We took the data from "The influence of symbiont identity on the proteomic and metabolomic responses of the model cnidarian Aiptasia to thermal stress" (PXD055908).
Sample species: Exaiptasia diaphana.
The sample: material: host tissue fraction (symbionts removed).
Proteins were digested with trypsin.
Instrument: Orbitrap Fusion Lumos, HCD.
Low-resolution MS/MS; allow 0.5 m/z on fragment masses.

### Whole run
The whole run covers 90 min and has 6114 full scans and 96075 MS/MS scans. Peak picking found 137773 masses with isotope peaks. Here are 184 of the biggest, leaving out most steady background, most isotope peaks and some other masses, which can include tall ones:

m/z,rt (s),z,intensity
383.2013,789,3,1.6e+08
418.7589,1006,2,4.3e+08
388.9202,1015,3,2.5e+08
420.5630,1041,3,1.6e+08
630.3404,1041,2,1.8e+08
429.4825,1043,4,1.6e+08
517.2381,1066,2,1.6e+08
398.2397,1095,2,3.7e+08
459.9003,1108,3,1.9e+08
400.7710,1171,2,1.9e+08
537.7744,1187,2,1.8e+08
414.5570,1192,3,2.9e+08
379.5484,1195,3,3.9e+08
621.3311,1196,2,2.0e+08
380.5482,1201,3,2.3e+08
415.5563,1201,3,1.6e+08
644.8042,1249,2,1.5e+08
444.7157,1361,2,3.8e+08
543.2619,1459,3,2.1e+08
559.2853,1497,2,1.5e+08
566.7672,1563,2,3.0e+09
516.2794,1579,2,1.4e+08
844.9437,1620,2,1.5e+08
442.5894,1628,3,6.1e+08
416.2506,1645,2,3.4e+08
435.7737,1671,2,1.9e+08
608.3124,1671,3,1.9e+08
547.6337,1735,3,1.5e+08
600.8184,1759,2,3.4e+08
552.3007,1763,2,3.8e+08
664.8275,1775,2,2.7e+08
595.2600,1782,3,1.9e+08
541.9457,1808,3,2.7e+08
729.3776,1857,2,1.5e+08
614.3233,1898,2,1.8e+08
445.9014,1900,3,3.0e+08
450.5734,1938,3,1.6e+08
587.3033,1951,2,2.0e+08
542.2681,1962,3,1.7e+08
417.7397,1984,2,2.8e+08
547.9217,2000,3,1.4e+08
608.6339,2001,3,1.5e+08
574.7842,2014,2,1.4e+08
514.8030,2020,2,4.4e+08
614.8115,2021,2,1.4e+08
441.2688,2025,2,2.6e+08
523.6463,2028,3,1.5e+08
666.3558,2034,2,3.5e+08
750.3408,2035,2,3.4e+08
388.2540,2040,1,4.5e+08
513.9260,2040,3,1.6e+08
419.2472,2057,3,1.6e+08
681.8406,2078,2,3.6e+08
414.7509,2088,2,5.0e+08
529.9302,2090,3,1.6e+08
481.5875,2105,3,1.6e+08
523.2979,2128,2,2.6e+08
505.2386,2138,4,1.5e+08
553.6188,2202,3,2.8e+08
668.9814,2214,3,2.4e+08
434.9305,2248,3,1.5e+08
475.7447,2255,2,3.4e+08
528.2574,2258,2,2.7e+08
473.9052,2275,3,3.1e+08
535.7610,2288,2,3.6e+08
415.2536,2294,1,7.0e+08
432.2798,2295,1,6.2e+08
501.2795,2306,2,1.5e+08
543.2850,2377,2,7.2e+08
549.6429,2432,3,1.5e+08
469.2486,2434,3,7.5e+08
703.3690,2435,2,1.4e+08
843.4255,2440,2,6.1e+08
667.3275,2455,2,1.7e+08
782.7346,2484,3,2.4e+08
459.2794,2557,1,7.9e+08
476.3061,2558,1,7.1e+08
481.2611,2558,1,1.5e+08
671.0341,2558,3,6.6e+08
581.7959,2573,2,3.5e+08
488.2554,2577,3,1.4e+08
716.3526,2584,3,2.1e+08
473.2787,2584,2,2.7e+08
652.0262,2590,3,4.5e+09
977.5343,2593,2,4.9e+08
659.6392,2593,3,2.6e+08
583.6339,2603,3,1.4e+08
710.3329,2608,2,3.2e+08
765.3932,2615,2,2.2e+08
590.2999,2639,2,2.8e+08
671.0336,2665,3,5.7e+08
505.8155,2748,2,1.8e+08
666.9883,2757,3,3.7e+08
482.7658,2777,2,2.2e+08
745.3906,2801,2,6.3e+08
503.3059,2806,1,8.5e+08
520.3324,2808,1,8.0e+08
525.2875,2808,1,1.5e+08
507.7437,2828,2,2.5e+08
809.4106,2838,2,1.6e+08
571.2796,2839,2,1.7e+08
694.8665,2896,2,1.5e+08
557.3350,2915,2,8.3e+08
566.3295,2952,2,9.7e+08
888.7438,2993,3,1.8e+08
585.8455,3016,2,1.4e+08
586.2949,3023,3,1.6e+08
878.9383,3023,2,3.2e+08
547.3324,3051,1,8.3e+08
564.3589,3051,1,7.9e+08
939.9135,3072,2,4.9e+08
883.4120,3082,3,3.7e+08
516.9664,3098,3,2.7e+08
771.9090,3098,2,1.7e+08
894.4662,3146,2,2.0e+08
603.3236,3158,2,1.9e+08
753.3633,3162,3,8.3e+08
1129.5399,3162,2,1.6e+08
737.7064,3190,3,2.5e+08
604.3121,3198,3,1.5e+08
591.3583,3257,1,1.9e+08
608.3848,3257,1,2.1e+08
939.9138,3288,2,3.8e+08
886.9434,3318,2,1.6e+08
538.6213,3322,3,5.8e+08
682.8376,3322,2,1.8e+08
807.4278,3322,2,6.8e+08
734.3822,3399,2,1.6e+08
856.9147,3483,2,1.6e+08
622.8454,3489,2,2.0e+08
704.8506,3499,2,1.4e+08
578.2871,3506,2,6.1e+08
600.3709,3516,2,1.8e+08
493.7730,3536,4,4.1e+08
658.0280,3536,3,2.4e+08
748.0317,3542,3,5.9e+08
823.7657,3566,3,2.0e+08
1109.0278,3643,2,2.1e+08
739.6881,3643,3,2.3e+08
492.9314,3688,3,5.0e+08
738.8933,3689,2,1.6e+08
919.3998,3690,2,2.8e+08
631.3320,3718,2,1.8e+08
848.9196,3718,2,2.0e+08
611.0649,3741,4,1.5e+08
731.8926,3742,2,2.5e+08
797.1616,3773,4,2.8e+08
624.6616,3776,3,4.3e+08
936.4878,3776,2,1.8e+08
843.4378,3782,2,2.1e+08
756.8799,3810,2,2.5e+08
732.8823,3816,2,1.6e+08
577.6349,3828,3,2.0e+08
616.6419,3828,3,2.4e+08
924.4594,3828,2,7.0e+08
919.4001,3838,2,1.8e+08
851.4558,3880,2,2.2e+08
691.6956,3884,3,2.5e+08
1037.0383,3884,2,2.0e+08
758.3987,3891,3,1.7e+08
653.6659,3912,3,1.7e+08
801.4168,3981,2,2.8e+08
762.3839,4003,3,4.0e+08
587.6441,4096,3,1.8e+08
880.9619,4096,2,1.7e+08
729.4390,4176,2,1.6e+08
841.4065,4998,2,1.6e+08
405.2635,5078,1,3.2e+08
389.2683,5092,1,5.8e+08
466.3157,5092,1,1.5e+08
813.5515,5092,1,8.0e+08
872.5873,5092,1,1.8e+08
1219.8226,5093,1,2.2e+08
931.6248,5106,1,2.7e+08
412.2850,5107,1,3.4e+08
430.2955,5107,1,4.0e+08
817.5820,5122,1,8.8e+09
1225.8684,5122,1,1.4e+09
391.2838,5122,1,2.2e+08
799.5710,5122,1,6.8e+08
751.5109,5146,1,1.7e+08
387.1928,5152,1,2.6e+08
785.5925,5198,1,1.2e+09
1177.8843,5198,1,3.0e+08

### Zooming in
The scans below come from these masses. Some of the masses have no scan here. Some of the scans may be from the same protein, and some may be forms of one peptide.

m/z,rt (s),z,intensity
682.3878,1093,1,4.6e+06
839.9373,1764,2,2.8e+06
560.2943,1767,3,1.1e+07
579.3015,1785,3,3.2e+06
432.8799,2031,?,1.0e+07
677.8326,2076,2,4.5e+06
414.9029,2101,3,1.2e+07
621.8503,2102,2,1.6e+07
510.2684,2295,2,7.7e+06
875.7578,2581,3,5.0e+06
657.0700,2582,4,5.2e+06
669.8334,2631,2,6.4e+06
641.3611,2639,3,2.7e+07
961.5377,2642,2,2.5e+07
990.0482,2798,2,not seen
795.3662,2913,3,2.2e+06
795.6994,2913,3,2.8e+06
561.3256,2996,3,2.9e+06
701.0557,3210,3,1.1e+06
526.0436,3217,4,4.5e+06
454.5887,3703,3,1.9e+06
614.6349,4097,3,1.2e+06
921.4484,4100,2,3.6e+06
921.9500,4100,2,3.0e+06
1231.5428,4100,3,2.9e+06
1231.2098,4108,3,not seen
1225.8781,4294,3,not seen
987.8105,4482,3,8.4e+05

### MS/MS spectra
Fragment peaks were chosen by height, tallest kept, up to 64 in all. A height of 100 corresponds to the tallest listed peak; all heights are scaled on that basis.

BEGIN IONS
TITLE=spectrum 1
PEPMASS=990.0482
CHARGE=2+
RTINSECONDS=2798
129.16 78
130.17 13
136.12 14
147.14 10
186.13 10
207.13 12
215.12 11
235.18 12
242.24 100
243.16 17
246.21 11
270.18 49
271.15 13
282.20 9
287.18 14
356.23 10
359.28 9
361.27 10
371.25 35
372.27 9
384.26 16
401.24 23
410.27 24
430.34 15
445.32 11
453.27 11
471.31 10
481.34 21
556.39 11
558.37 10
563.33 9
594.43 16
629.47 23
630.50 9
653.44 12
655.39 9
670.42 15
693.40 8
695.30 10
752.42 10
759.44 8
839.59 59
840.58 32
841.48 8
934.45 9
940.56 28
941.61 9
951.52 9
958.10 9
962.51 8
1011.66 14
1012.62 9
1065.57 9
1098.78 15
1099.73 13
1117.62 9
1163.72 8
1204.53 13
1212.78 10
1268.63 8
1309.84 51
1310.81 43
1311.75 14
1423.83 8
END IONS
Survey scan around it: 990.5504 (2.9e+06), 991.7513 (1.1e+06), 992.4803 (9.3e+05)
Ions assigned:
- y1 +K, 147.14
- y2 +V, 246.21
- y3 +I, 359.28
- y4 +A, 430.34
- y5 +Q, 558.37
- y6 +A, 629.47
- y8 +PI, 839.59
- y9 +T, 940.56
- y10 +A, 1011.66
- y11 +S, 1098.78
- y12 +N, 1212.78
- y13 +P, 1309.84
- y13++, 655.39
- y14 +N, 1423.83
- b2 +[Carbamidomethyl]-VI, 270.18
- b3 +T, 371.25
- b5 +GQ, 556.39
- b6 +N, 670.42
- b4-H2O, 410.27
- b6-NH3, 653.44
- b9-NH3, 951.52
- a1, 129.16
- a2, 242.24
- b3 isotope, 372.27
- y6 isotope, 630.50
- y8 isotope, 840.58
- y9 isotope, 941.61
- y10 isotope, 1012.62
- y11 isotope, 1099.73
- y13 isotope, 1310.81
Putative IDs:
#1 [Carbamidomethyl]-VITGQNPNSATPIAQAIVK [0.70]

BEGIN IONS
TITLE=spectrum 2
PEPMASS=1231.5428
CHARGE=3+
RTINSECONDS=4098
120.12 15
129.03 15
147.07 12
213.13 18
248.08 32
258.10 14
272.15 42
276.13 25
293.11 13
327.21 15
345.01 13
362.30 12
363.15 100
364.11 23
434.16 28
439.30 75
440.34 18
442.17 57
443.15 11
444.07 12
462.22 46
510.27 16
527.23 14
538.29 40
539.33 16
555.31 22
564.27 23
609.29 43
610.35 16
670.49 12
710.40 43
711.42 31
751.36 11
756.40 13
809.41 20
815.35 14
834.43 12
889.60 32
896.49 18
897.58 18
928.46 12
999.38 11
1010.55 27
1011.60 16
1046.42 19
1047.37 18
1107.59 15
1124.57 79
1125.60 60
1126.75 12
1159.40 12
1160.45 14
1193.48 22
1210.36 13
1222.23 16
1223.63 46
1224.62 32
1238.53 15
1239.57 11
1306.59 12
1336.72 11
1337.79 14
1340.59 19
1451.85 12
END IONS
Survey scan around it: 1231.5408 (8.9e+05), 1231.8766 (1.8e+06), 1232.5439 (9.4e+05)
Ions assigned:
- y1 +K, 147.07
- y2 +E, 276.13
- y3 +Y, 439.30
- y4 +V, 538.29
- y6 +TA, 710.40
- y7 +V, 809.41
- y8 +S, 896.49
- y9 +N, 1010.55
- y10 +N, 1124.57
- y11 +V, 1223.63
- y12 +L, 1336.72
- y13 +D, 1451.85
- y16++ +PDN, 889.60
- b2 +SC[Carbamidomethyl], 248.08
- b3 +D, 363.15
- b4 +V, 462.22
- b6 +FF, 756.40
- b11, 1238.53
- y1-H2O, 129.03
- y2-H2O, 258.10
- y10-NH3, 1107.59
- b3-H2O, 345.01
- b4-H2O, 444.07
- a4, 434.16
- b5 or y5, 609.29
- immonium F, 120.12
- b3 isotope, 364.11
- y3 isotope, 440.34
- y4 isotope, 539.33
- y9 isotope, 1011.60
- y10 isotope, 1125.60
- y11 isotope, 1224.62
- b11 isotope, 1239.57
Putative IDs:
#1 SC[Carbamidomethyl]DVFFC[Carbamidomethyl]AGGHGPM[Oxidation]FDLPDNDLVNNSVTAVYEK selected as M+1 [0.95]

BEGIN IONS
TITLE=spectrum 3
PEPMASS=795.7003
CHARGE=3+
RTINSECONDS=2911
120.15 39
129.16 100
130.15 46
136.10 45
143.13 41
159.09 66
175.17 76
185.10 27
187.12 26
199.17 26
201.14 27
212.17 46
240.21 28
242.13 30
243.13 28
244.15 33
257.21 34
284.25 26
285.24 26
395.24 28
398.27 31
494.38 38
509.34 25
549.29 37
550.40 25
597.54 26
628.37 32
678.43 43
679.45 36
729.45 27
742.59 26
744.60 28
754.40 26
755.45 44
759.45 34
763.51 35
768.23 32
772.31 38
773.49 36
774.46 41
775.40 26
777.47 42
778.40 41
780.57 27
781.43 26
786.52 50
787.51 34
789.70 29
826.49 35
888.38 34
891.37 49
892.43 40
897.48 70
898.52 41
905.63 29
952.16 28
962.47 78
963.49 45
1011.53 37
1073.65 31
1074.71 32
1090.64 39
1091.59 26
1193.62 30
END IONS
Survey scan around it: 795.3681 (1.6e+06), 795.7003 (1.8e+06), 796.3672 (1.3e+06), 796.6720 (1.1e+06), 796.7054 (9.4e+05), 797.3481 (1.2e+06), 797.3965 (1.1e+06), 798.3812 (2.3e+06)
Ions assigned:
- y1 +R, 175.17
- y4 +VC[Carbamidomethyl]D, 549.29
- y5 +E, 678.43
- y6 +V, 777.47
- y7 +N, 891.37
- y8 +A, 962.47
- y9 +Q, 1090.64
- y12++ +PNW, 744.60
- b4, 395.24
- b5 +V, 494.38
- b7 +FN, 755.45
- b8 +A, 826.49
- b9 +A, 897.48
- parent-H2O+++, 789.70
- immonium F, 120.15
- immonium W, 159.09
- b9 isotope, 898.52
- y8 isotope, 963.49
- y9 isotope, 1091.59
Putative IDs:
#1 EHGAVFNAAPNWQANVEVC[Carbamidomethyl]DR selected as M+1 [0.98]

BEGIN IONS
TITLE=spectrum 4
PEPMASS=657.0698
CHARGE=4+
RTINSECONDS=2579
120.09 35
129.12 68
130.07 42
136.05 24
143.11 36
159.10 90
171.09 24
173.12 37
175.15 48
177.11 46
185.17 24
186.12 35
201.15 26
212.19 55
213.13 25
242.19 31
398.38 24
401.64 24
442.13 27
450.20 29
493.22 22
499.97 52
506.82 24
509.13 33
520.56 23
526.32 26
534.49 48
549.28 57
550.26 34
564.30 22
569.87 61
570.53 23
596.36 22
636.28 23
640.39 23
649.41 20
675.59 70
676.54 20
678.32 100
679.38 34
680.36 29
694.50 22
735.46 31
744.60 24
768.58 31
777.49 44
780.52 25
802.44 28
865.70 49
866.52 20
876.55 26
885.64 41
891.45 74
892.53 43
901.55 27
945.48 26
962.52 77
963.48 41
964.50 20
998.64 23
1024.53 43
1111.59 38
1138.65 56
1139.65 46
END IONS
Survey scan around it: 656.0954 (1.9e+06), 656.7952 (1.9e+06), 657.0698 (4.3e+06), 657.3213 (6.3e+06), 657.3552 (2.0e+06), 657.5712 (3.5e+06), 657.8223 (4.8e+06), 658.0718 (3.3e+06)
Ions assigned:
- y1 +R, 175.15
- y3 +C[Carbamidomethyl]D, 450.20
- y4 +V, 549.28
- y5 +E, 678.32
- y6 +V, 777.49
- y7 +N, 891.45
- y8 +A, 962.52
- y12++, 744.60
- b2 +LK, 242.19
- b3++ +E, 186.12
- b6 +HGA, 636.28
- b7 +V, 735.46
- b8++ +F, 442.13
- b10++ +NA, 534.49
- b11 +A, 1138.65
- b11++, 569.87
- b13++ +PN, 675.59
- b14++ +W, 768.58
- y8-NH3, 945.48
- immonium F, 120.09
- immonium W, 159.10
- y5 isotope, 679.38
- y7 isotope, 892.53
- y8 isotope, 963.48
- b11 isotope, 1139.65
Putative IDs:
#1 LKEHGAVFNAAPNWQANVEVC[Carbamidomethyl]DR [0.99]

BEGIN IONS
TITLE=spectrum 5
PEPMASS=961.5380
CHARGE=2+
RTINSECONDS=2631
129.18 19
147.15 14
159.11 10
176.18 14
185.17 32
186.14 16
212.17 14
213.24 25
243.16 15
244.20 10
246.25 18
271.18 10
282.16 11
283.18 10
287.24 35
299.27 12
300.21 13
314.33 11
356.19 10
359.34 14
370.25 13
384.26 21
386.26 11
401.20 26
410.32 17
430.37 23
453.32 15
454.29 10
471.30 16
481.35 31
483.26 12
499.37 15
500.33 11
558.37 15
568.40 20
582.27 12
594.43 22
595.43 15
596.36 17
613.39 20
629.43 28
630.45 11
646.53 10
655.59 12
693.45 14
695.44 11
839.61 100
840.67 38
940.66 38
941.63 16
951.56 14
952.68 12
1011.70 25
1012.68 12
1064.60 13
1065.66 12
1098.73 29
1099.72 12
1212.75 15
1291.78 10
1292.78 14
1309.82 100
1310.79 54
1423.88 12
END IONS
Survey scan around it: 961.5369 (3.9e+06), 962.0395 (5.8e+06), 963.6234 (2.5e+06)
Ions assigned:
- y1 +K, 147.15
- y2 +V, 246.25
- y3 +I, 359.34
- y4 +A, 430.37
- y5 +Q, 558.37
- y6 +A, 629.43
- y8 +PI, 839.61
- y9 +T, 940.66
- y10 +A, 1011.70
- y11 +S, 1098.73
- y12 +N, 1212.75
- y13 +P, 1309.82
- y13++, 655.59
- y14 +N, 1423.88
- b2 +VI, 213.24
- b3 +T, 314.33
- b5 +GQ, 499.37
- b6 +N, 613.39
- y1-H2O, 129.18
- y13-H2O, 1291.78
- y13-NH3, 1292.78
- b5-H2O, 481.35
- b6-NH3, 596.36
- b7-NH3, 693.45
- a2, 185.17
- y6 isotope, 630.45
- y8 isotope, 840.67
- y9 isotope, 941.63
- y10 isotope, 1012.68
- y11 isotope, 1099.72
- y13 isotope, 1310.79
Putative IDs:
#1 VITGQNPNSATPIAQAIVK [0.99]

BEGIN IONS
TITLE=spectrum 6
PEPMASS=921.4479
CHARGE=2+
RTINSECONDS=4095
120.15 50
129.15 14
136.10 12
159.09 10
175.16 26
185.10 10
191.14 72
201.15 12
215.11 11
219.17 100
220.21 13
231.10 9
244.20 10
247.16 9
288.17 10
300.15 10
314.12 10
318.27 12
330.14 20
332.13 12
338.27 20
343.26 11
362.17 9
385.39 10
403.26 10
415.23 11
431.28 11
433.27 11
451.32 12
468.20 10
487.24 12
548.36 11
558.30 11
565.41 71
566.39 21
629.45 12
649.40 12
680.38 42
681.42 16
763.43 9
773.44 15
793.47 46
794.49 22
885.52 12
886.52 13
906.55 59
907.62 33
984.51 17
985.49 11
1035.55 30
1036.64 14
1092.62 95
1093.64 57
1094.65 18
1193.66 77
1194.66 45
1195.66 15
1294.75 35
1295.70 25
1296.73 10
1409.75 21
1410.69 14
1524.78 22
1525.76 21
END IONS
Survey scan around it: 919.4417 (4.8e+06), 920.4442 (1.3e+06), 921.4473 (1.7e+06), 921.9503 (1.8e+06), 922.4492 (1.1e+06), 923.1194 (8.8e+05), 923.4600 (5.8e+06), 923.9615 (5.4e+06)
Ions assigned:
- y1 +R, 175.16
- y2 +Y, 338.27
- y3 +L, 451.32
- y4 +N, 565.41
- y5 +D, 680.38
- y6 +L, 793.47
- y7 +L, 906.55
- y8 +E, 1035.55
- y9 +G, 1092.62
- y10 +T, 1193.66
- y11 +T, 1294.75
- y12 +D, 1409.75
- y13 +D, 1524.78
- b2 +AF, 219.17
- b3 +V, 318.27
- b4 +D, 433.27
- b6 +DT, 649.40
- b2-H2O, 201.15
- b3-H2O, 300.15
- b4-H2O, 415.23
- a2, 191.14
- b5 or y4-NH3, 548.36
- immonium F, 120.15
- immonium Y, 136.10
- y4 isotope, 566.39
- y5 isotope, 681.42
- y6 isotope, 794.49
- y7 isotope, 907.62
- y8 isotope, 1036.64
- y9 isotope, 1093.64
- y10 isotope, 1194.66
- y11 isotope, 1295.70
- y12 isotope, 1410.69
- y13 isotope, 1525.76
Putative IDs:
#1 AFVDDTTGELLDNLYR [0.99]

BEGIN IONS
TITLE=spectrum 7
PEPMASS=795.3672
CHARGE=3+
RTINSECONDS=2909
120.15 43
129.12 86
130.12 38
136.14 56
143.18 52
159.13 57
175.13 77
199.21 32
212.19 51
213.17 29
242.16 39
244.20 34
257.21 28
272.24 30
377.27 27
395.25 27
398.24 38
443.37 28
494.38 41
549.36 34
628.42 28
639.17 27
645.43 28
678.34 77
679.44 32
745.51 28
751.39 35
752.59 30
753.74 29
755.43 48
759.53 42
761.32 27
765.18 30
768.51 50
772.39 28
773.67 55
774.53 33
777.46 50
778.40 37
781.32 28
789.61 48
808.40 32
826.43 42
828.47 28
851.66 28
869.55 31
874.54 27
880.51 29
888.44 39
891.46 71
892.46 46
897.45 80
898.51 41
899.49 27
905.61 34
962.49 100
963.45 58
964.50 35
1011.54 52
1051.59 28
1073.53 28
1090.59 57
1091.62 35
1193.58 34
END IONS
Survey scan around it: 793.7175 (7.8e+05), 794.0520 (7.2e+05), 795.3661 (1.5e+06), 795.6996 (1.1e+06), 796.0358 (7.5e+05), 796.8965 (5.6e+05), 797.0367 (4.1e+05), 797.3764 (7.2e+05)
Compared with scan 4, the neutral mass is about 241.17 Da lighter. The peaks in common include scan 4's y1, y4, y5, y6, y7 and y8. Moved by the same mass: that scan's b6 to 395.25 (b4 here), b7 to 494.38 (b5 here), b11 to 897.45 (b9 here).
Ions assigned:
- y1 +R, 175.13
- y4 +VC[Carbamidomethyl]D, 549.36
- y5 +E, 678.34
- y6 +V, 777.46
- y7 +N, 891.46
- y8 +A, 962.49
- y9 +Q, 1090.59
- b4, 395.25
- b5 +V, 494.38
- b7 +FN, 755.43
- b8 +A, 826.43
- b9 +A, 897.45
- y9-NH3, 1073.53
- b4-H2O, 377.27
- b8-H2O, 808.40
- b9-NH3, 880.51
- y10++ or b12-H2O++, 639.17
- parent-H2O+++, 789.61
- immonium F, 120.15
- immonium W, 159.13
- y5 isotope, 679.44
- y7 isotope, 892.46
- b9 isotope, 898.51
- y8 isotope, 963.45
- y9 isotope, 1091.62
Putative IDs:
#1 EHGAVFNAAPNWQANVEVC[Carbamidomethyl]DR [0.99]

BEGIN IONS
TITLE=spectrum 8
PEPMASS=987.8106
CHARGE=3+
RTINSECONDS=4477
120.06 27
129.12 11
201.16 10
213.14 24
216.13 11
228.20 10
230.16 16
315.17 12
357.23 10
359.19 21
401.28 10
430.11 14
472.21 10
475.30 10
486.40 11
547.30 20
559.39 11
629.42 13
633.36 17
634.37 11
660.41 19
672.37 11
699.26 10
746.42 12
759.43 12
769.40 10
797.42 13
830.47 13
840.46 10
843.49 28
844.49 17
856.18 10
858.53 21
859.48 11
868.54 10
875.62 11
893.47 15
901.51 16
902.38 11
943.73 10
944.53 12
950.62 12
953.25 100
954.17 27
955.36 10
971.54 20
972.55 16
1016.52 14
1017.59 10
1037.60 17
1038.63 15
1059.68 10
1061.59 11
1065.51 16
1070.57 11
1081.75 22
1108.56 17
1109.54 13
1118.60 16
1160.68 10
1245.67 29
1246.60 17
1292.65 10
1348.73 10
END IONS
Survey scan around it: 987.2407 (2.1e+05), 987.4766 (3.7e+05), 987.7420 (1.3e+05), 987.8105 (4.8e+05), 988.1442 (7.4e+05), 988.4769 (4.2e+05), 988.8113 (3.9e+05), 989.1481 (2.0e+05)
Ions assigned:
- y6, 633.36
- y7 +I, 746.42
- y8 +F, 893.47
- y9 +G, 950.62
- y10 +S, 1037.60
- y11 +A, 1108.56
- y12 +H, 1245.67
- y18++, 953.25
- y21++ +SGI, 1081.75
- y22+++ +L, 759.43
- b2 +DN, 230.16
- b3 +E, 359.19
- b4 +L, 472.21
- b5 +S, 559.39
- b9, 944.53
- b2-NH3, 213.14
- immonium F, 120.06
- y11 isotope, 1109.54
- y12 isotope, 1246.60
Putative IDs:
#1 DNELSQLSGIPGC[Carbamidomethyl]VFVHASGFIGGNETR [0.99]

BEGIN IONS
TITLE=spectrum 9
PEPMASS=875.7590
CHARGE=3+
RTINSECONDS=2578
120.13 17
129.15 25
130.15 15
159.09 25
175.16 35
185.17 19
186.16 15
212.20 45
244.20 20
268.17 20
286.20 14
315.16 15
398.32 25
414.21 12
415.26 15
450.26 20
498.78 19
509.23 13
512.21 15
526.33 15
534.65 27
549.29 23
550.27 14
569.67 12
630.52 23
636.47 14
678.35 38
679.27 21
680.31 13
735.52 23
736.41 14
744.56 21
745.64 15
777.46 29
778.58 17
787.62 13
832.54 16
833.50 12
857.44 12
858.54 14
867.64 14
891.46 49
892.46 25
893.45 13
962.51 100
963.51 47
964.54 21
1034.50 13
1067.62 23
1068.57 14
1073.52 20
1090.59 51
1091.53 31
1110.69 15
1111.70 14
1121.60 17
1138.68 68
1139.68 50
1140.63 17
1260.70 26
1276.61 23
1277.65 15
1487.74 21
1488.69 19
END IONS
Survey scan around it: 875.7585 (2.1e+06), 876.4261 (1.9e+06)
Same neutral mass as scan 4, in a different charge state and at about the same time. Shared peaks include scan 4's y1, y3, y4, y5, y6, y7, y8 and y12++.
Ions assigned:
- y1 +R, 175.16
- y3 +C[Carbamidomethyl]D, 450.26
- y4 +V, 549.29
- y5 +E, 678.35
- y6 +V, 777.46
- y7 +N, 891.46
- y8 +A, 962.51
- y9 +Q, 1090.59
- y10 +W, 1276.61
- y12 +PN, 1487.74
- y12++, 744.56
- b6, 636.47
- b7 +V, 735.52
- b9++ +FN, 498.78
- b10 +A, 1067.62
- b11 +A, 1138.68
- b15++, 832.54
- y9-NH3, 1073.52
- b11-NH3, 1121.60
- immonium F, 120.13
- immonium W, 159.09
- y5 isotope, 679.27
- b7 isotope, 736.41
- y6 isotope, 778.58
- y7 isotope, 892.46
- y8 isotope, 963.51
- b10 isotope, 1068.57
- y9 isotope, 1091.53
- b11 isotope, 1139.68
- y10 isotope, 1277.65
- y12 isotope, 1488.69
Putative IDs:
#1 LKEHGAVFNAAPNWQANVEVC[Carbamidomethyl]DR [0.99]

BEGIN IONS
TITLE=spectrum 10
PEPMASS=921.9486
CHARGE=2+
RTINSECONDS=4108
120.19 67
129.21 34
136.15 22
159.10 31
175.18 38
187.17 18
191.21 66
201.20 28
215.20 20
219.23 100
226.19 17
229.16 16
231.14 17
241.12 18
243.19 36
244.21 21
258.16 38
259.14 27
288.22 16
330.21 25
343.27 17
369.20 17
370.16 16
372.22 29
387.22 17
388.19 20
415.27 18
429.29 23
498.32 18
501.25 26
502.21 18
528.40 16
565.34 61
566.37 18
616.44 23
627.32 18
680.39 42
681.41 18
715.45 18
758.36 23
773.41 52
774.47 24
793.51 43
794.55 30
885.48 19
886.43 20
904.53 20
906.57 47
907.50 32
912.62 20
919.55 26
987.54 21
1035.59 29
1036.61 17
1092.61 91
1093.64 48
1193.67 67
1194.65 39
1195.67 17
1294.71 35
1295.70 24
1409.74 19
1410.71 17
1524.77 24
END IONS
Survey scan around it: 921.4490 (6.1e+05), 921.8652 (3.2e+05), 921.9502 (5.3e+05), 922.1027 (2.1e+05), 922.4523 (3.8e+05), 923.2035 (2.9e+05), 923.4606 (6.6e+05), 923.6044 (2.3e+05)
Ions assigned:
- y1 +R, 175.18
- y4 +NLY, 565.34
- y5 +D, 680.39
- y6 +L, 793.51
- y7 +L, 906.57
- y8 +E, 1035.59
- y9 +G, 1092.61
- y10 +T, 1193.67
- y11 +T, 1294.71
- y12 +D, 1409.74
- y13 +D, 1524.77
- b2 +AF, 219.23
- b2-H2O, 201.20
- b4-H2O, 415.27
- a2, 191.21
- parent-H2O++, 912.62
- immonium F, 120.19
- immonium Y, 136.15
- y4 isotope, 566.37
- y5 isotope, 681.41
- y7 isotope, 907.50
- y8 isotope, 1036.61
- y9 isotope, 1093.64
- y10 isotope, 1194.65
- y11 isotope, 1295.70
- y12 isotope, 1410.71
Putative IDs:
#1 AFVDDTTGELLDNLYR selected as M+1 [0.99]

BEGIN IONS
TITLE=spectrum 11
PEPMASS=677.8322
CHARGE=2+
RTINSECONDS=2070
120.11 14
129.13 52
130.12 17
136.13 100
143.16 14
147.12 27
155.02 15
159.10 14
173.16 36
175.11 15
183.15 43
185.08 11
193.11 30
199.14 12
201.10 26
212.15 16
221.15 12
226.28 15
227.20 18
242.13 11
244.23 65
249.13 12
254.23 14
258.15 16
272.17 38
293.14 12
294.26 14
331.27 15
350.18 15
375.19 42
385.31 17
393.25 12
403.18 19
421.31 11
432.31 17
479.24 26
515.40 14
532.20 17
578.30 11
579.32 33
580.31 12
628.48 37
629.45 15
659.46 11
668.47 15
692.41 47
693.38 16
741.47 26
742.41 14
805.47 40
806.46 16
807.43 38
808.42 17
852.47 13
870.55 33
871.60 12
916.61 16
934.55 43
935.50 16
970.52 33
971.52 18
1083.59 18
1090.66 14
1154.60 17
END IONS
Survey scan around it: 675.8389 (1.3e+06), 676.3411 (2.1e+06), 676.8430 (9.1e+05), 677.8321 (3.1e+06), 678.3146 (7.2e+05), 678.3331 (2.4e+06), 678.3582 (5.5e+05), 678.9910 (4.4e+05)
Ions assigned:
- y1 +K, 147.12
- y2 +P, 244.23
- y3 +S, 331.27
- y4 +T, 432.31
- y5 +M[Oxidation], 579.32
- y6 +I, 692.41
- y7 +I, 805.47
- y8 +E, 934.55
- y10 +GY, 1154.60
- b2 +EA, 201.10
- b3 +G, 258.15
- b4 +Y, 421.31
- y1-H2O, 129.13
- y2-H2O, 226.28
- y2-NH3, 227.20
- b2-H2O, 183.15
- b4-H2O, 403.18
- b5-H2O, 532.20
- a2, 173.16
- a4, 393.25
- a10, 1083.59
- immonium Y, 136.13
- y5 isotope, 580.31
- y6 isotope, 693.38
- y7 isotope, 806.46
- y8 isotope, 935.50
Putative IDs:
#1 EAGYEIIM[Oxidation]TSPK [0.99]

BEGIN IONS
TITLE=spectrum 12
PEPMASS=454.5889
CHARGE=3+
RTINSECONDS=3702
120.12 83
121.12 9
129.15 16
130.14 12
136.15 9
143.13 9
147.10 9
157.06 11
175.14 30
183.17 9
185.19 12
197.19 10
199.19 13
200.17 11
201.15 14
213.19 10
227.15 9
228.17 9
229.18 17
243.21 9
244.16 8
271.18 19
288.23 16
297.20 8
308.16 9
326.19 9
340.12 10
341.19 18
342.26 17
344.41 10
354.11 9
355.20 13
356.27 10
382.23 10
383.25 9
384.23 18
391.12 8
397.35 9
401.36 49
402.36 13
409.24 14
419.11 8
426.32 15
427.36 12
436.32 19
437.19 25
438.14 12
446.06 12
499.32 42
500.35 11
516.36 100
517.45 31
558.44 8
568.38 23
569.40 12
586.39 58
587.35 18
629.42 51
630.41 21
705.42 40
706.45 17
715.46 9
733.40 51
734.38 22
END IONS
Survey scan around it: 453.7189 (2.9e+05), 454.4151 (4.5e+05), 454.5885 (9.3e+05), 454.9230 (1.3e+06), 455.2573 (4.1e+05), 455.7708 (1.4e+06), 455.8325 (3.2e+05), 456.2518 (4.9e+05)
Ions assigned:
- y1 +R, 175.14
- y2 +I, 288.23
- y3 +L, 401.36
- y4 +D, 516.36
- y5 +L, 629.42
- b2 +RN, 271.18
- b2++, 136.15
- b3 +L, 384.23
- b4 +D, 499.32
- b5 +S, 586.39
- b6 +F, 733.40
- a1, 129.15
- a2, 243.21
- immonium F, 120.12
- y3 isotope, 402.36
- b4 isotope, 500.35
- y4 isotope, 517.45
- b5 isotope, 587.35
- y5 isotope, 630.41
- b6 isotope, 734.38
Putative IDs:
#1 RNLDSFLDLIR [0.99]

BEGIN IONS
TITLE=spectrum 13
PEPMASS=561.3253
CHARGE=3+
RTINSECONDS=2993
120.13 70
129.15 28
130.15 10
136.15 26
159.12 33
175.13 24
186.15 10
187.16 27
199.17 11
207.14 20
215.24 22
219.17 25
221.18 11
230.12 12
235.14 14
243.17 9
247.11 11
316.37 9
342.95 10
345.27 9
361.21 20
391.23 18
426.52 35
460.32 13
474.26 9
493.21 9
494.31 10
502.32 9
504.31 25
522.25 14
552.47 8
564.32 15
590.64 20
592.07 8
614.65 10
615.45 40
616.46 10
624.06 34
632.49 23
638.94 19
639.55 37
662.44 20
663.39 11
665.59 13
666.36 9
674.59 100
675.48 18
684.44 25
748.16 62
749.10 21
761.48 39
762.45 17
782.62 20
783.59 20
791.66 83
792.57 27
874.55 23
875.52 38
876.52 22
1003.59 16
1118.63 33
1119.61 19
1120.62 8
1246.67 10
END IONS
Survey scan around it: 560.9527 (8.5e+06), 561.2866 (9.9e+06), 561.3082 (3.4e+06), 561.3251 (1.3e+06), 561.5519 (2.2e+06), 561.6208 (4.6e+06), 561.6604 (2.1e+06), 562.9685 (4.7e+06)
Ions assigned:
- y1 +R, 175.13
- y6, 684.44
- y6++, 342.95
- y7 +V, 783.59
- y11++, 590.64
- y12++ +P, 638.94
- y12+++, 426.52
- b2 +EI, 243.17
- a2, 215.24
- immonium Y, 136.15
Putative IDs:
#1 EIYPPSLVVPNGLKR [0.90]

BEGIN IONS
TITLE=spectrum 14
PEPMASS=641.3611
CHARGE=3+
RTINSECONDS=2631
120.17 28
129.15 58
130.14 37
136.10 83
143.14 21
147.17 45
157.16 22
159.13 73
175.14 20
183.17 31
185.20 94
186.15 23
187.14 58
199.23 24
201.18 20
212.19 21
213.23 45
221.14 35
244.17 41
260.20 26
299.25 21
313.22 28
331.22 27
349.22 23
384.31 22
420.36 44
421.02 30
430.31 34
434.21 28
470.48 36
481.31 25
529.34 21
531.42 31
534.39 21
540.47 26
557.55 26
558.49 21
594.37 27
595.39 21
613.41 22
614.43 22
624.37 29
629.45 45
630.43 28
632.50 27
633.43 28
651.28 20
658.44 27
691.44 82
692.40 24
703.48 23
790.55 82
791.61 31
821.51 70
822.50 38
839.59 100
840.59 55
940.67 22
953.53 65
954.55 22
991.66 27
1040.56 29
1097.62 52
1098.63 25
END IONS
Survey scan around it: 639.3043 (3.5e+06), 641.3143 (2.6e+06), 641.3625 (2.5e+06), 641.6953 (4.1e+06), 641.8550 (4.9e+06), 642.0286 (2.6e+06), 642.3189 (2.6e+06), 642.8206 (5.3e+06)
Same neutral mass as scan 5, in a different charge state and at about the same time. Shared peaks include that scan's b2, b6, y1, y4, y6, y8 and y9.
Ions assigned:
- y1 +K, 147.17
- y4 +AIV, 430.31
- y6 +AQ, 629.45
- y8 +PI, 839.59
- y8++, 420.36
- y9 +T, 940.67
- b2 +VI, 213.23
- b6, 613.41
- y1-H2O, 129.15
- y5-H2O, 540.47
- y8-H2O, 821.51
- y14-H2O++, 703.48
- b5-H2O, 481.31
- a2, 185.20
- y8-H2O isotope, 822.50
- y8 isotope, 840.59
Putative IDs:
#1 VITGQNPNSATPIAQAIVK [0.99]

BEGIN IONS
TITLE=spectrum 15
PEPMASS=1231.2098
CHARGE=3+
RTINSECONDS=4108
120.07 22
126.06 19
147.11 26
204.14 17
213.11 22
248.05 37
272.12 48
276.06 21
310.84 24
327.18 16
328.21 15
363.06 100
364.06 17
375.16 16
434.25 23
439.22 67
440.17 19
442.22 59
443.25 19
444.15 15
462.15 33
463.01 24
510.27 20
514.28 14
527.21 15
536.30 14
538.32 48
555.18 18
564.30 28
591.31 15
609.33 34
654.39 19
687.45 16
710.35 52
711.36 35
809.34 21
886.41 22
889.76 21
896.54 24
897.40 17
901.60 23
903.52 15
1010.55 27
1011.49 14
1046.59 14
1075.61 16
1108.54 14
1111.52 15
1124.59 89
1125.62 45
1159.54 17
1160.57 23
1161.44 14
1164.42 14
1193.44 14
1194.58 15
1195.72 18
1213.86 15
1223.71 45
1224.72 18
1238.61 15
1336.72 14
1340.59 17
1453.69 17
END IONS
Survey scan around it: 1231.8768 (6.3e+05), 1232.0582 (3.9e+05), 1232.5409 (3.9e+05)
Ions assigned:
- y1 +K, 147.11
- y2 +E, 276.06
- y3 +Y, 439.22
- y4 +V, 538.32
- y5 +A, 609.33
- y6 +T, 710.35
- y7 +V, 809.34
- y8 +S, 896.54
- y9 +N, 1010.55
- y10 +N, 1124.59
- y11 +V, 1223.71
- y12 +L, 1336.72
- y16++, 889.76
- b2 +SC[Carbamidomethyl], 248.05
- b3 +D, 363.06
- b4 +V, 462.15
- b11, 1238.61
- b16++, 901.60
- y5-H2O or b5-H2O, 591.31
- immonium F, 120.07
- b3 isotope, 364.06
- y3 isotope, 440.17
- y8 isotope, 897.40
- y9 isotope, 1011.49
- y10 isotope, 1125.62
- y11 isotope, 1224.72
Putative IDs:
#1 SC[Carbamidomethyl]DVFFC[Carbamidomethyl]AGGHGPM[Oxidation]FDLPDNDLVNNSVTAVYEK [0.99]

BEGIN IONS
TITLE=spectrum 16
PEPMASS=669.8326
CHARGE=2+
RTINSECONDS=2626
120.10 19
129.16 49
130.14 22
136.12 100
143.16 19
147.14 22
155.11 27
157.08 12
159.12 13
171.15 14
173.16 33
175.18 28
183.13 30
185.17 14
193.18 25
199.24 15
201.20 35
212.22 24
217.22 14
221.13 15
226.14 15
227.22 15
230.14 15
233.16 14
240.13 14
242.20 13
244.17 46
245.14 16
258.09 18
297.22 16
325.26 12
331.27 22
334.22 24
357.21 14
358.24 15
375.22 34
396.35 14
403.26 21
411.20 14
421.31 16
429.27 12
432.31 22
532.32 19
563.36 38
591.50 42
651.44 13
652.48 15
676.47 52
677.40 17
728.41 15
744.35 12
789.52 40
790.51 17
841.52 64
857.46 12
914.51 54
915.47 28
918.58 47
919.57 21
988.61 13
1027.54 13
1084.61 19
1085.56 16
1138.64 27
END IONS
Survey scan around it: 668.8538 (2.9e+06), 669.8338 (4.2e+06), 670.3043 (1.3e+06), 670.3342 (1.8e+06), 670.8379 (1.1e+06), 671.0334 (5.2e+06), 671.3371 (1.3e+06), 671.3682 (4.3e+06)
Relative to scan 11, this peptide measures about 16.00 Da lighter. Shared peaks include that scan's b2, b3, b4, y1, y2, y3 and y4. Moved by the same mass: scan 11's y5 to 563.36, y6 to 676.47, y7 to 789.52, y8 to 918.58, y10 to 1138.64.
Ions assigned:
- y1 +K, 147.14
- y2 +P, 244.17
- y3 +S, 331.27
- y4 +T, 432.31
- y5 +M, 563.36
- y6 +I, 676.47
- y7 +I, 789.52
- y8 +E, 918.58
- y10 +GY, 1138.64
- b2 +EA, 201.20
- b3 +G, 258.09
- b4 +Y, 421.31
- y1-H2O, 129.16
- y2-H2O, 226.14
- y2-NH3, 227.22
- b2-H2O, 183.13
- b3-H2O, 240.13
- b4-H2O, 403.26
- a2, 173.16
- a3, 230.14
- b5-H2O or y9-H2O++, 532.32
- immonium Y, 136.12
- y6 isotope, 677.40
- y7 isotope, 790.51
- y8 isotope, 919.57
Putative IDs:
#1 EAGYEIIMTSPK [0.99]

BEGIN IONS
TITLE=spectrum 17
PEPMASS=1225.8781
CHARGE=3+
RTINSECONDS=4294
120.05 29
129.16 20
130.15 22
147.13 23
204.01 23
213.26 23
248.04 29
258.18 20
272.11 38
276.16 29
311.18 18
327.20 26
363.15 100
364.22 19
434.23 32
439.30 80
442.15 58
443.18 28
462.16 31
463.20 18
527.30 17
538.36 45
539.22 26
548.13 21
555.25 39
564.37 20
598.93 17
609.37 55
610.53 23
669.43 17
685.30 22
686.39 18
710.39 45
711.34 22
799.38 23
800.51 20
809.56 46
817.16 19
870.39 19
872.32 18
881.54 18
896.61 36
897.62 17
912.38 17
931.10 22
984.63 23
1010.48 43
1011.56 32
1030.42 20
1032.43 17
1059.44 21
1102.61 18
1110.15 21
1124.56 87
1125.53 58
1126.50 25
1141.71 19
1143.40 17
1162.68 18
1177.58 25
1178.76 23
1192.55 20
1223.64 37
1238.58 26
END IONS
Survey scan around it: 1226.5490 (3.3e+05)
Compared with scan 15, this peptide measures about 16.00 Da lighter. Shared peaks include scan 15's y4, y5, y6, y7, y8, y9, y10 and y11.
Ions assigned:
- y1 +K, 147.13
- y2 +E, 276.16
- y3 +Y, 439.30
- y4 +V, 538.36
- y5 +A, 609.37
- y6 +T, 710.39
- y7 +V, 809.56
- y8 +S, 896.61
- y9 +N, 1010.48
- y10 +N, 1124.56
- y11 +V, 1223.64
- b2 +SC[Carbamidomethyl], 248.04
- b3 +D, 363.15
- b4 +V, 462.16
- b11, 1238.58
- y1-H2O, 129.16
- y1-NH3, 130.15
- y2-H2O, 258.18
- a4, 434.23
- immonium F, 120.05
- b3 isotope, 364.22
- y5 isotope, 610.53
- y6 isotope, 711.34
- y8 isotope, 897.62
- y9 isotope, 1011.56
- y10 isotope, 1125.53
Putative IDs:
#1 SC[Carbamidomethyl]DVFFC[Carbamidomethyl]AGGHGPMFDLPDNDLVNNSVTAVYEK [0.90]

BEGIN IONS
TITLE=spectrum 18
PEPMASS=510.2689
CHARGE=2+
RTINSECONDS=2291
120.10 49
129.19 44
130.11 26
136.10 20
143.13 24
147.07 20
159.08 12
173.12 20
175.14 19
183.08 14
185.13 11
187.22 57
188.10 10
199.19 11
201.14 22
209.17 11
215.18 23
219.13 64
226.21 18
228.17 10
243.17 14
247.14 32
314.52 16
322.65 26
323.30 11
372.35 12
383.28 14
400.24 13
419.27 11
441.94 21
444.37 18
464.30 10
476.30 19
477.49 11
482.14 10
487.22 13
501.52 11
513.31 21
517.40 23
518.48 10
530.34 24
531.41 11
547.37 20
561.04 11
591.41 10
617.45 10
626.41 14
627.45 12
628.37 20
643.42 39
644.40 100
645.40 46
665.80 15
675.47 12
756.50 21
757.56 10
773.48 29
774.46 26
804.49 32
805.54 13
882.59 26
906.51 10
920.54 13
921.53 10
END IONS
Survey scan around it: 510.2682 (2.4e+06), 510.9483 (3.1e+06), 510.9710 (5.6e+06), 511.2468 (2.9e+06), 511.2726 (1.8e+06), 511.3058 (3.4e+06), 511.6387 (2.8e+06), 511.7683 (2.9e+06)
Ions assigned:
- y1 +R, 175.14
- y3 +PF, 419.27
- y4 +G, 476.30
- y5 +A, 547.37
- y6 +P, 644.40
- y7 +E, 773.48
- y8 +F, 920.54
- b2 +VF, 247.14
- y5-NH3, 530.34
- a2, 219.13
- parent-H2O++, 501.52
- immonium F, 120.10
- y5-NH3 isotope, 531.41
- y6 isotope, 645.40
Putative IDs:
#1 VFEPAGPFR [0.99]

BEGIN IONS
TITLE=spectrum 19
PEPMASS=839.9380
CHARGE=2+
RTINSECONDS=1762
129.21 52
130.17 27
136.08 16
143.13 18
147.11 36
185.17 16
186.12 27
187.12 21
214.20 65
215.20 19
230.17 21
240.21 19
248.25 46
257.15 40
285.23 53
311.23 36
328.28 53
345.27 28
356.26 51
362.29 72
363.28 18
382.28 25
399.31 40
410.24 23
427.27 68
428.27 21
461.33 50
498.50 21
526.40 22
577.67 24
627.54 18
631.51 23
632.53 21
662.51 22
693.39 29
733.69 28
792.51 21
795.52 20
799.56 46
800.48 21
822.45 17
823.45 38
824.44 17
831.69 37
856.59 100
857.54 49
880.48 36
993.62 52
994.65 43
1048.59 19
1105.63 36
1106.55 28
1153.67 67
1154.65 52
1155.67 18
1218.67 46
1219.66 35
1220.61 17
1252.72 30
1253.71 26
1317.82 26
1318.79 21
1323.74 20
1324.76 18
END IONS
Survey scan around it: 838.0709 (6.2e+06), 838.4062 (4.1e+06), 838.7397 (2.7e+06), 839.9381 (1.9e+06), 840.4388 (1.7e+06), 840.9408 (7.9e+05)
Ions assigned:
- y1 +K, 147.11
- y2 +T, 248.25
- y3 +N, 362.29
- y4 +V, 461.33
- y6 +GI, 631.51
- y8 +PA, 799.56
- y9 +G, 856.59
- y10 +H, 993.62
- y11 +C[Carbamidomethyl], 1153.67
- y12 +V, 1252.72
- y13 +A, 1323.74
- y13++, 662.51
- y15++ +AA, 733.69
- b3 +GGV, 214.20
- b4 +A, 285.23
- b5 +A, 356.26
- b6 +A, 427.27
- b7 +V, 526.40
- b9 +C[Carbamidomethyl]H, 823.45
- b10 +G, 880.48
- b12 +PA, 1048.59
- b13 +G, 1105.63
- b14 +I, 1218.67
- b15 +V, 1317.82
- y1-H2O, 129.21
- y2-H2O, 230.17
- y3-NH3, 345.27
- b6-NH3, 410.24
- a3, 186.12
- a5, 328.28
- a6, 399.31
- y3 isotope, 363.28
- b6 isotope, 428.27
- y8 isotope, 800.48
- b9 isotope, 824.44
- y9 isotope, 857.54
- b13 isotope, 1106.55
- y11 isotope, 1154.65
- b14 isotope, 1219.66
- y12 isotope, 1253.71
- b15 isotope, 1318.79
- y13 isotope, 1324.76
Putative IDs:
#1 GGVAAAVC[Carbamidomethyl]HGPAGIVNTK [0.99]

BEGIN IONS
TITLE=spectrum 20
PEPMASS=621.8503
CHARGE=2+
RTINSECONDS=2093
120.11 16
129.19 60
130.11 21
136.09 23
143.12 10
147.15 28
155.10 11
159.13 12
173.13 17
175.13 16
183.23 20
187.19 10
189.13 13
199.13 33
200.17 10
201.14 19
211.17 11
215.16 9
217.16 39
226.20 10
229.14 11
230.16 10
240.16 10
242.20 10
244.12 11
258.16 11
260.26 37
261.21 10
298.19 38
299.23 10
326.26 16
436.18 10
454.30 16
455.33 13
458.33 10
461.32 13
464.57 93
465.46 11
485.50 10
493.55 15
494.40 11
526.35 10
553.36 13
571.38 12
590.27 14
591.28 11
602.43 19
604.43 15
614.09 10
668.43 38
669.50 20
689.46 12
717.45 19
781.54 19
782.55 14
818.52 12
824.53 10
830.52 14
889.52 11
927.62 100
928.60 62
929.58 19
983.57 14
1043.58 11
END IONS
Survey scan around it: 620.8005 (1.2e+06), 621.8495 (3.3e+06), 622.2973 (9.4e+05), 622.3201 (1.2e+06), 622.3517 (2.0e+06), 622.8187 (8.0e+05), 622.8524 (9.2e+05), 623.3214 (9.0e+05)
Ions assigned:
- y1 +K, 147.15
- y2 +L, 260.26
- y5 +KVD, 602.43
- y6 +D, 717.45
- y7 +L, 830.52
- y8 +P, 927.62
- y8++, 464.57
- b2 +DT, 217.16
- b5 +VPL, 526.35
- b9, 983.57
- y1-H2O, 129.19
- y2-H2O, 242.20
- b2-H2O, 199.13
- b3-H2O, 298.19
- a2, 189.13
- y8 isotope, 928.60
Putative IDs:
#1 DTVPLDKVDLK [0.99]

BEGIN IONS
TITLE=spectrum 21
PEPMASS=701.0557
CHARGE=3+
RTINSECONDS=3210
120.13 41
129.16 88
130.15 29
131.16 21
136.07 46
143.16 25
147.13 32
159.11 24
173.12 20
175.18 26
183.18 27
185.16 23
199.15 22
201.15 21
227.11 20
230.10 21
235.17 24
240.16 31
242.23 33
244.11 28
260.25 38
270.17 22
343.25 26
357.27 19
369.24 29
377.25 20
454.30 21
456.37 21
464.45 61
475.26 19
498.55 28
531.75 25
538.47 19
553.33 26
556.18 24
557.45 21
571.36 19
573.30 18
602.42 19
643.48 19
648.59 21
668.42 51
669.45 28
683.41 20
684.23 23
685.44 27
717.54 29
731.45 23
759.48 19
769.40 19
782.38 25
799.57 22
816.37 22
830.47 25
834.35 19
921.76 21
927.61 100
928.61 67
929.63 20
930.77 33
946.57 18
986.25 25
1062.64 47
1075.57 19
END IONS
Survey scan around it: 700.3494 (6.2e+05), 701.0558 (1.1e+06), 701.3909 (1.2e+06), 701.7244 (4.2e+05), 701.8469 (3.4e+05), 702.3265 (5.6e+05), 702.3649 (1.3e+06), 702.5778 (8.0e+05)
Against scan 20, this peptide measures about 858.46 Da heavier. The peaks in common include that scan's y1, y2, y5, y6, y7, y8 and y8++. Moved by the same mass: scan 20's b2 to 1075.57 (b9 here).
Ions assigned:
- y1 +K, 147.13
- y2 +L, 260.25
- y5 +KVD, 602.42
- y6 +D, 717.54
- y7 +L, 830.47
- y8 +P, 927.61
- y8++, 464.45
- y9+++ +V, 343.25
- y14++, 816.37
- y16++ +DN, 930.77
- b2 +IQ, 242.23
- b3 +D, 357.27
- b6 +NFL, 731.45
- b9 +KDT, 1075.57
- b9++, 538.47
- y1-H2O, 129.16
- y4-H2O, 456.37
- a8, 946.57
- b16++ or y16-H2O++, 921.76
- immonium F, 120.13
- y8 isotope, 928.61
Putative IDs:
#1 IQDNFLKDTVPLDKVDLK [0.99]

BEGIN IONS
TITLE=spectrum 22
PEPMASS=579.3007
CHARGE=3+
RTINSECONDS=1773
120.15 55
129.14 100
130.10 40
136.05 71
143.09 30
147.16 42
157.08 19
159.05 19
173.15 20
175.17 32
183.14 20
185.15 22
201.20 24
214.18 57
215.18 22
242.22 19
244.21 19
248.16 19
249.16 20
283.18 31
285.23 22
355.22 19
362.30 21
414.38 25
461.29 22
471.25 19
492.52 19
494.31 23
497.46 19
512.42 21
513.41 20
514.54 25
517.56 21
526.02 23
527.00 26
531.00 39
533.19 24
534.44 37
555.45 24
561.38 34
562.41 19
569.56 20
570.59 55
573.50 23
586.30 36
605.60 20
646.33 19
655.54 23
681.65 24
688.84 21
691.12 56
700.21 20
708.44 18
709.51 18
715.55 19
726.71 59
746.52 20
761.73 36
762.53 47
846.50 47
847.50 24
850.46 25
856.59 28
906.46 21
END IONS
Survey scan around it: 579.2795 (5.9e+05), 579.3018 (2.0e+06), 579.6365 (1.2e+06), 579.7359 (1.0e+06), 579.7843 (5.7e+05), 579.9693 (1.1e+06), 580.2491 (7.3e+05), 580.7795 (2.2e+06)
Compared with scan 19, the neutral mass is about 57.02 Da heavier. Recurring here: that scan's b3, b4, y1, y2, y3, y4 and y9. Moved by the same mass, divided by the ion's charge: scan 19's y13++ to 691.12, y15++ to 761.73.
Ions assigned:
- y1 +K, 147.16
- y2 +T, 248.16
- y3 +N, 362.30
- y4 +V, 461.29
- y9, 856.59
- y10++ +H[Carbamidomethyl], 526.02
- y12++ +VC[Carbamidomethyl], 655.54
- y13++ +A, 691.12
- y14++ +A, 726.71
- y15++ +A, 761.73
- b3 +GGV, 214.18
- b4 +A, 285.23
- y1-H2O, 129.14
Putative IDs:
#1 GGVAAAVC[Carbamidomethyl]H[Carbamidomethyl]GPAGIVNTK [0.65]

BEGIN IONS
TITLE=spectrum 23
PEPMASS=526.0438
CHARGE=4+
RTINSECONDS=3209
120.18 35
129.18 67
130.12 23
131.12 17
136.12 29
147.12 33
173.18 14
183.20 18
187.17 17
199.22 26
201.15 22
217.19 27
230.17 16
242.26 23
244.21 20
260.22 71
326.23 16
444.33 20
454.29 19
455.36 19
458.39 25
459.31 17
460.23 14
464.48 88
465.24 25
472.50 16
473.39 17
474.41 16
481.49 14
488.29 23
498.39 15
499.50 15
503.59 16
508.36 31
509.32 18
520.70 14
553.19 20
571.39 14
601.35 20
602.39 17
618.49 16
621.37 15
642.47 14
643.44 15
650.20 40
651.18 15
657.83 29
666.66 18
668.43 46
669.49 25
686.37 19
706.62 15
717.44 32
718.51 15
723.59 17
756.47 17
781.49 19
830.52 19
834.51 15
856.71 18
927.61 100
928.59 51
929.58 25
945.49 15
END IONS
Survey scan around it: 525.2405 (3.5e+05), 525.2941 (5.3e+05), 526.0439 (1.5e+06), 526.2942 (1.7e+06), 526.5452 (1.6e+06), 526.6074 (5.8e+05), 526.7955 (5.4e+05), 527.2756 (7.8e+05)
The same neutral mass as scan 21, in a different charge state and at about the same time. Shared peaks include scan 21's y1, y2, y5, y6, y7, y8 and y8++.
Ions assigned:
- y1 +K, 147.12
- y2 +L, 260.22
- y5 +KVD, 602.39
- y6 +D, 717.44
- y7 +L, 830.52
- y8 +P, 927.61
- y8++, 464.48
- y1-H2O, 129.18
- b2 or y2-H2O, 242.26
- immonium F, 120.18
- y6 isotope, 718.51
- y8 isotope, 928.59
Putative IDs:
#1 IQDNFLKDTVPLDKVDLK [0.99]

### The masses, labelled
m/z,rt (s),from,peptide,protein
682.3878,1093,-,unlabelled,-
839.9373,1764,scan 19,GGVAAAVC[Carbamidomethyl]HGPAGIVNTK,DJ-1/PfpI domain-containing protein (A0A913XRD9)
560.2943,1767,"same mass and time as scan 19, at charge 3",GGVAAAVC[Carbamidomethyl]HGPAGIVNTK,DJ-1/PfpI domain-containing protein (A0A913XRD9)
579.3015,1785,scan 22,GGVAAAVC[Carbamidomethyl]H[Carbamidomethyl]GPAGIVNTK (uncertain),"DJ-1/PfpI domain-containing protein (A0A913XRD9), if the peptide is right"
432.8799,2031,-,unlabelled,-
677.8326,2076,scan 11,EAGYEIIM[Oxidation]TSPK,DJ-1/PfpI domain-containing protein (A0A913XRD9)
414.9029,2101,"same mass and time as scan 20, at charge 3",DTVPLDKVDLK,DJ-1/PfpI domain-containing protein (A0A913XRD9)
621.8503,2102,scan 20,DTVPLDKVDLK,DJ-1/PfpI domain-containing protein (A0A913XRD9)
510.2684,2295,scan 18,VFEPAGPFR,Tumor necrosis factor alpha-induced protein 8-like protein (A0A913Y8U7)
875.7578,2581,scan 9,LKEHGAVFNAAPNWQANVEVC[Carbamidomethyl]DR,DJ-1/PfpI domain-containing protein (A0A913XRD9)
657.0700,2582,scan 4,LKEHGAVFNAAPNWQANVEVC[Carbamidomethyl]DR,DJ-1/PfpI domain-containing protein (A0A913XRD9)
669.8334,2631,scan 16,EAGYEIIMTSPK,DJ-1/PfpI domain-containing protein (A0A913XRD9)
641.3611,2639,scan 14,VITGQNPNSATPIAQAIVK,DJ-1/PfpI domain-containing protein (A0A913XRD9)
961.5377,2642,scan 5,VITGQNPNSATPIAQAIVK,DJ-1/PfpI domain-containing protein (A0A913XRD9)
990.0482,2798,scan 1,[Carbamidomethyl]-VITGQNPNSATPIAQAIVK (uncertain),"DJ-1/PfpI domain-containing protein (A0A913XRD9), if the peptide is right"
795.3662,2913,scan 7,EHGAVFNAAPNWQANVEVC[Carbamidomethyl]DR,DJ-1/PfpI domain-containing protein (A0A913XRD9)
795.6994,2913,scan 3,EHGAVFNAAPNWQANVEVC[Carbamidomethyl]DR selected as M+1,DJ-1/PfpI domain-containing protein (A0A913XRD9)
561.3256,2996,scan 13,EIYPPSLVVPNGLKR,Amino acid transporter (A0A913XGW4)
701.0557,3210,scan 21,IQDNFLKDTVPLDKVDLK,DJ-1/PfpI domain-containing protein (A0A913XRD9)
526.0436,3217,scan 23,IQDNFLKDTVPLDKVDLK,DJ-1/PfpI domain-containing protein (A0A913XRD9)
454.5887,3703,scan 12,RNLDSFLDLIR,Amino acid transporter (A0A913XGW4)
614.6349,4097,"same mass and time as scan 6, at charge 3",AFVDDTTGELLDNLYR,Tumor necrosis factor alpha-induced protein 8-like protein (A0A913Y8U7)
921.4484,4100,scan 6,AFVDDTTGELLDNLYR,Tumor necrosis factor alpha-induced protein 8-like protein (A0A913Y8U7)
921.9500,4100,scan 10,AFVDDTTGELLDNLYR selected as M+1,Tumor necrosis factor alpha-induced protein 8-like protein (A0A913Y8U7)
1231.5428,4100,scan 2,SC[Carbamidomethyl]DVFFC[Carbamidomethyl]AGGHGPM[Oxidation]FDLPDNDLVNNSVTAVYEK selected as M+1,DJ-1/PfpI domain-containing protein (A0A913XRD9)
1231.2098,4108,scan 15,SC[Carbamidomethyl]DVFFC[Carbamidomethyl]AGGHGPM[Oxidation]FDLPDNDLVNNSVTAVYEK,DJ-1/PfpI domain-containing protein (A0A913XRD9)
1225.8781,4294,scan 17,SC[Carbamidomethyl]DVFFC[Carbamidomethyl]AGGHGPMFDLPDNDLVNNSVTAVYEK,DJ-1/PfpI domain-containing protein (A0A913XRD9)
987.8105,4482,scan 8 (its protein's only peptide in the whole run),DNELSQLSGIPGC[Carbamidomethyl]VFVHASGFIGGNETR,Uncharacterized protein (A0A913Y471) (rests on one peptide)

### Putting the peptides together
- Scans 2, 3, 4, 5, 7, 9, 11, 14, 15, 16, 17, 19, 20, 21 and 23: 8 peptides of DJ-1/PfpI domain-containing protein (A0A913XRD9). These scans cover residues 37-48, 77-145 and 183-224 of its 230 residues. Scans 1 and 22 may belong here too.
- Scans 6, 10 and 18: 2 peptides of Tumor necrosis factor alpha-induced protein 8-like protein (A0A913Y8U7). These scans cover residues 40-55 and 170-178 of its 197 residues.
- Scans 12 and 13: 2 peptides of Amino acid transporter (A0A913XGW4). These scans cover residues 154-164 and 224-238 of its 531 residues.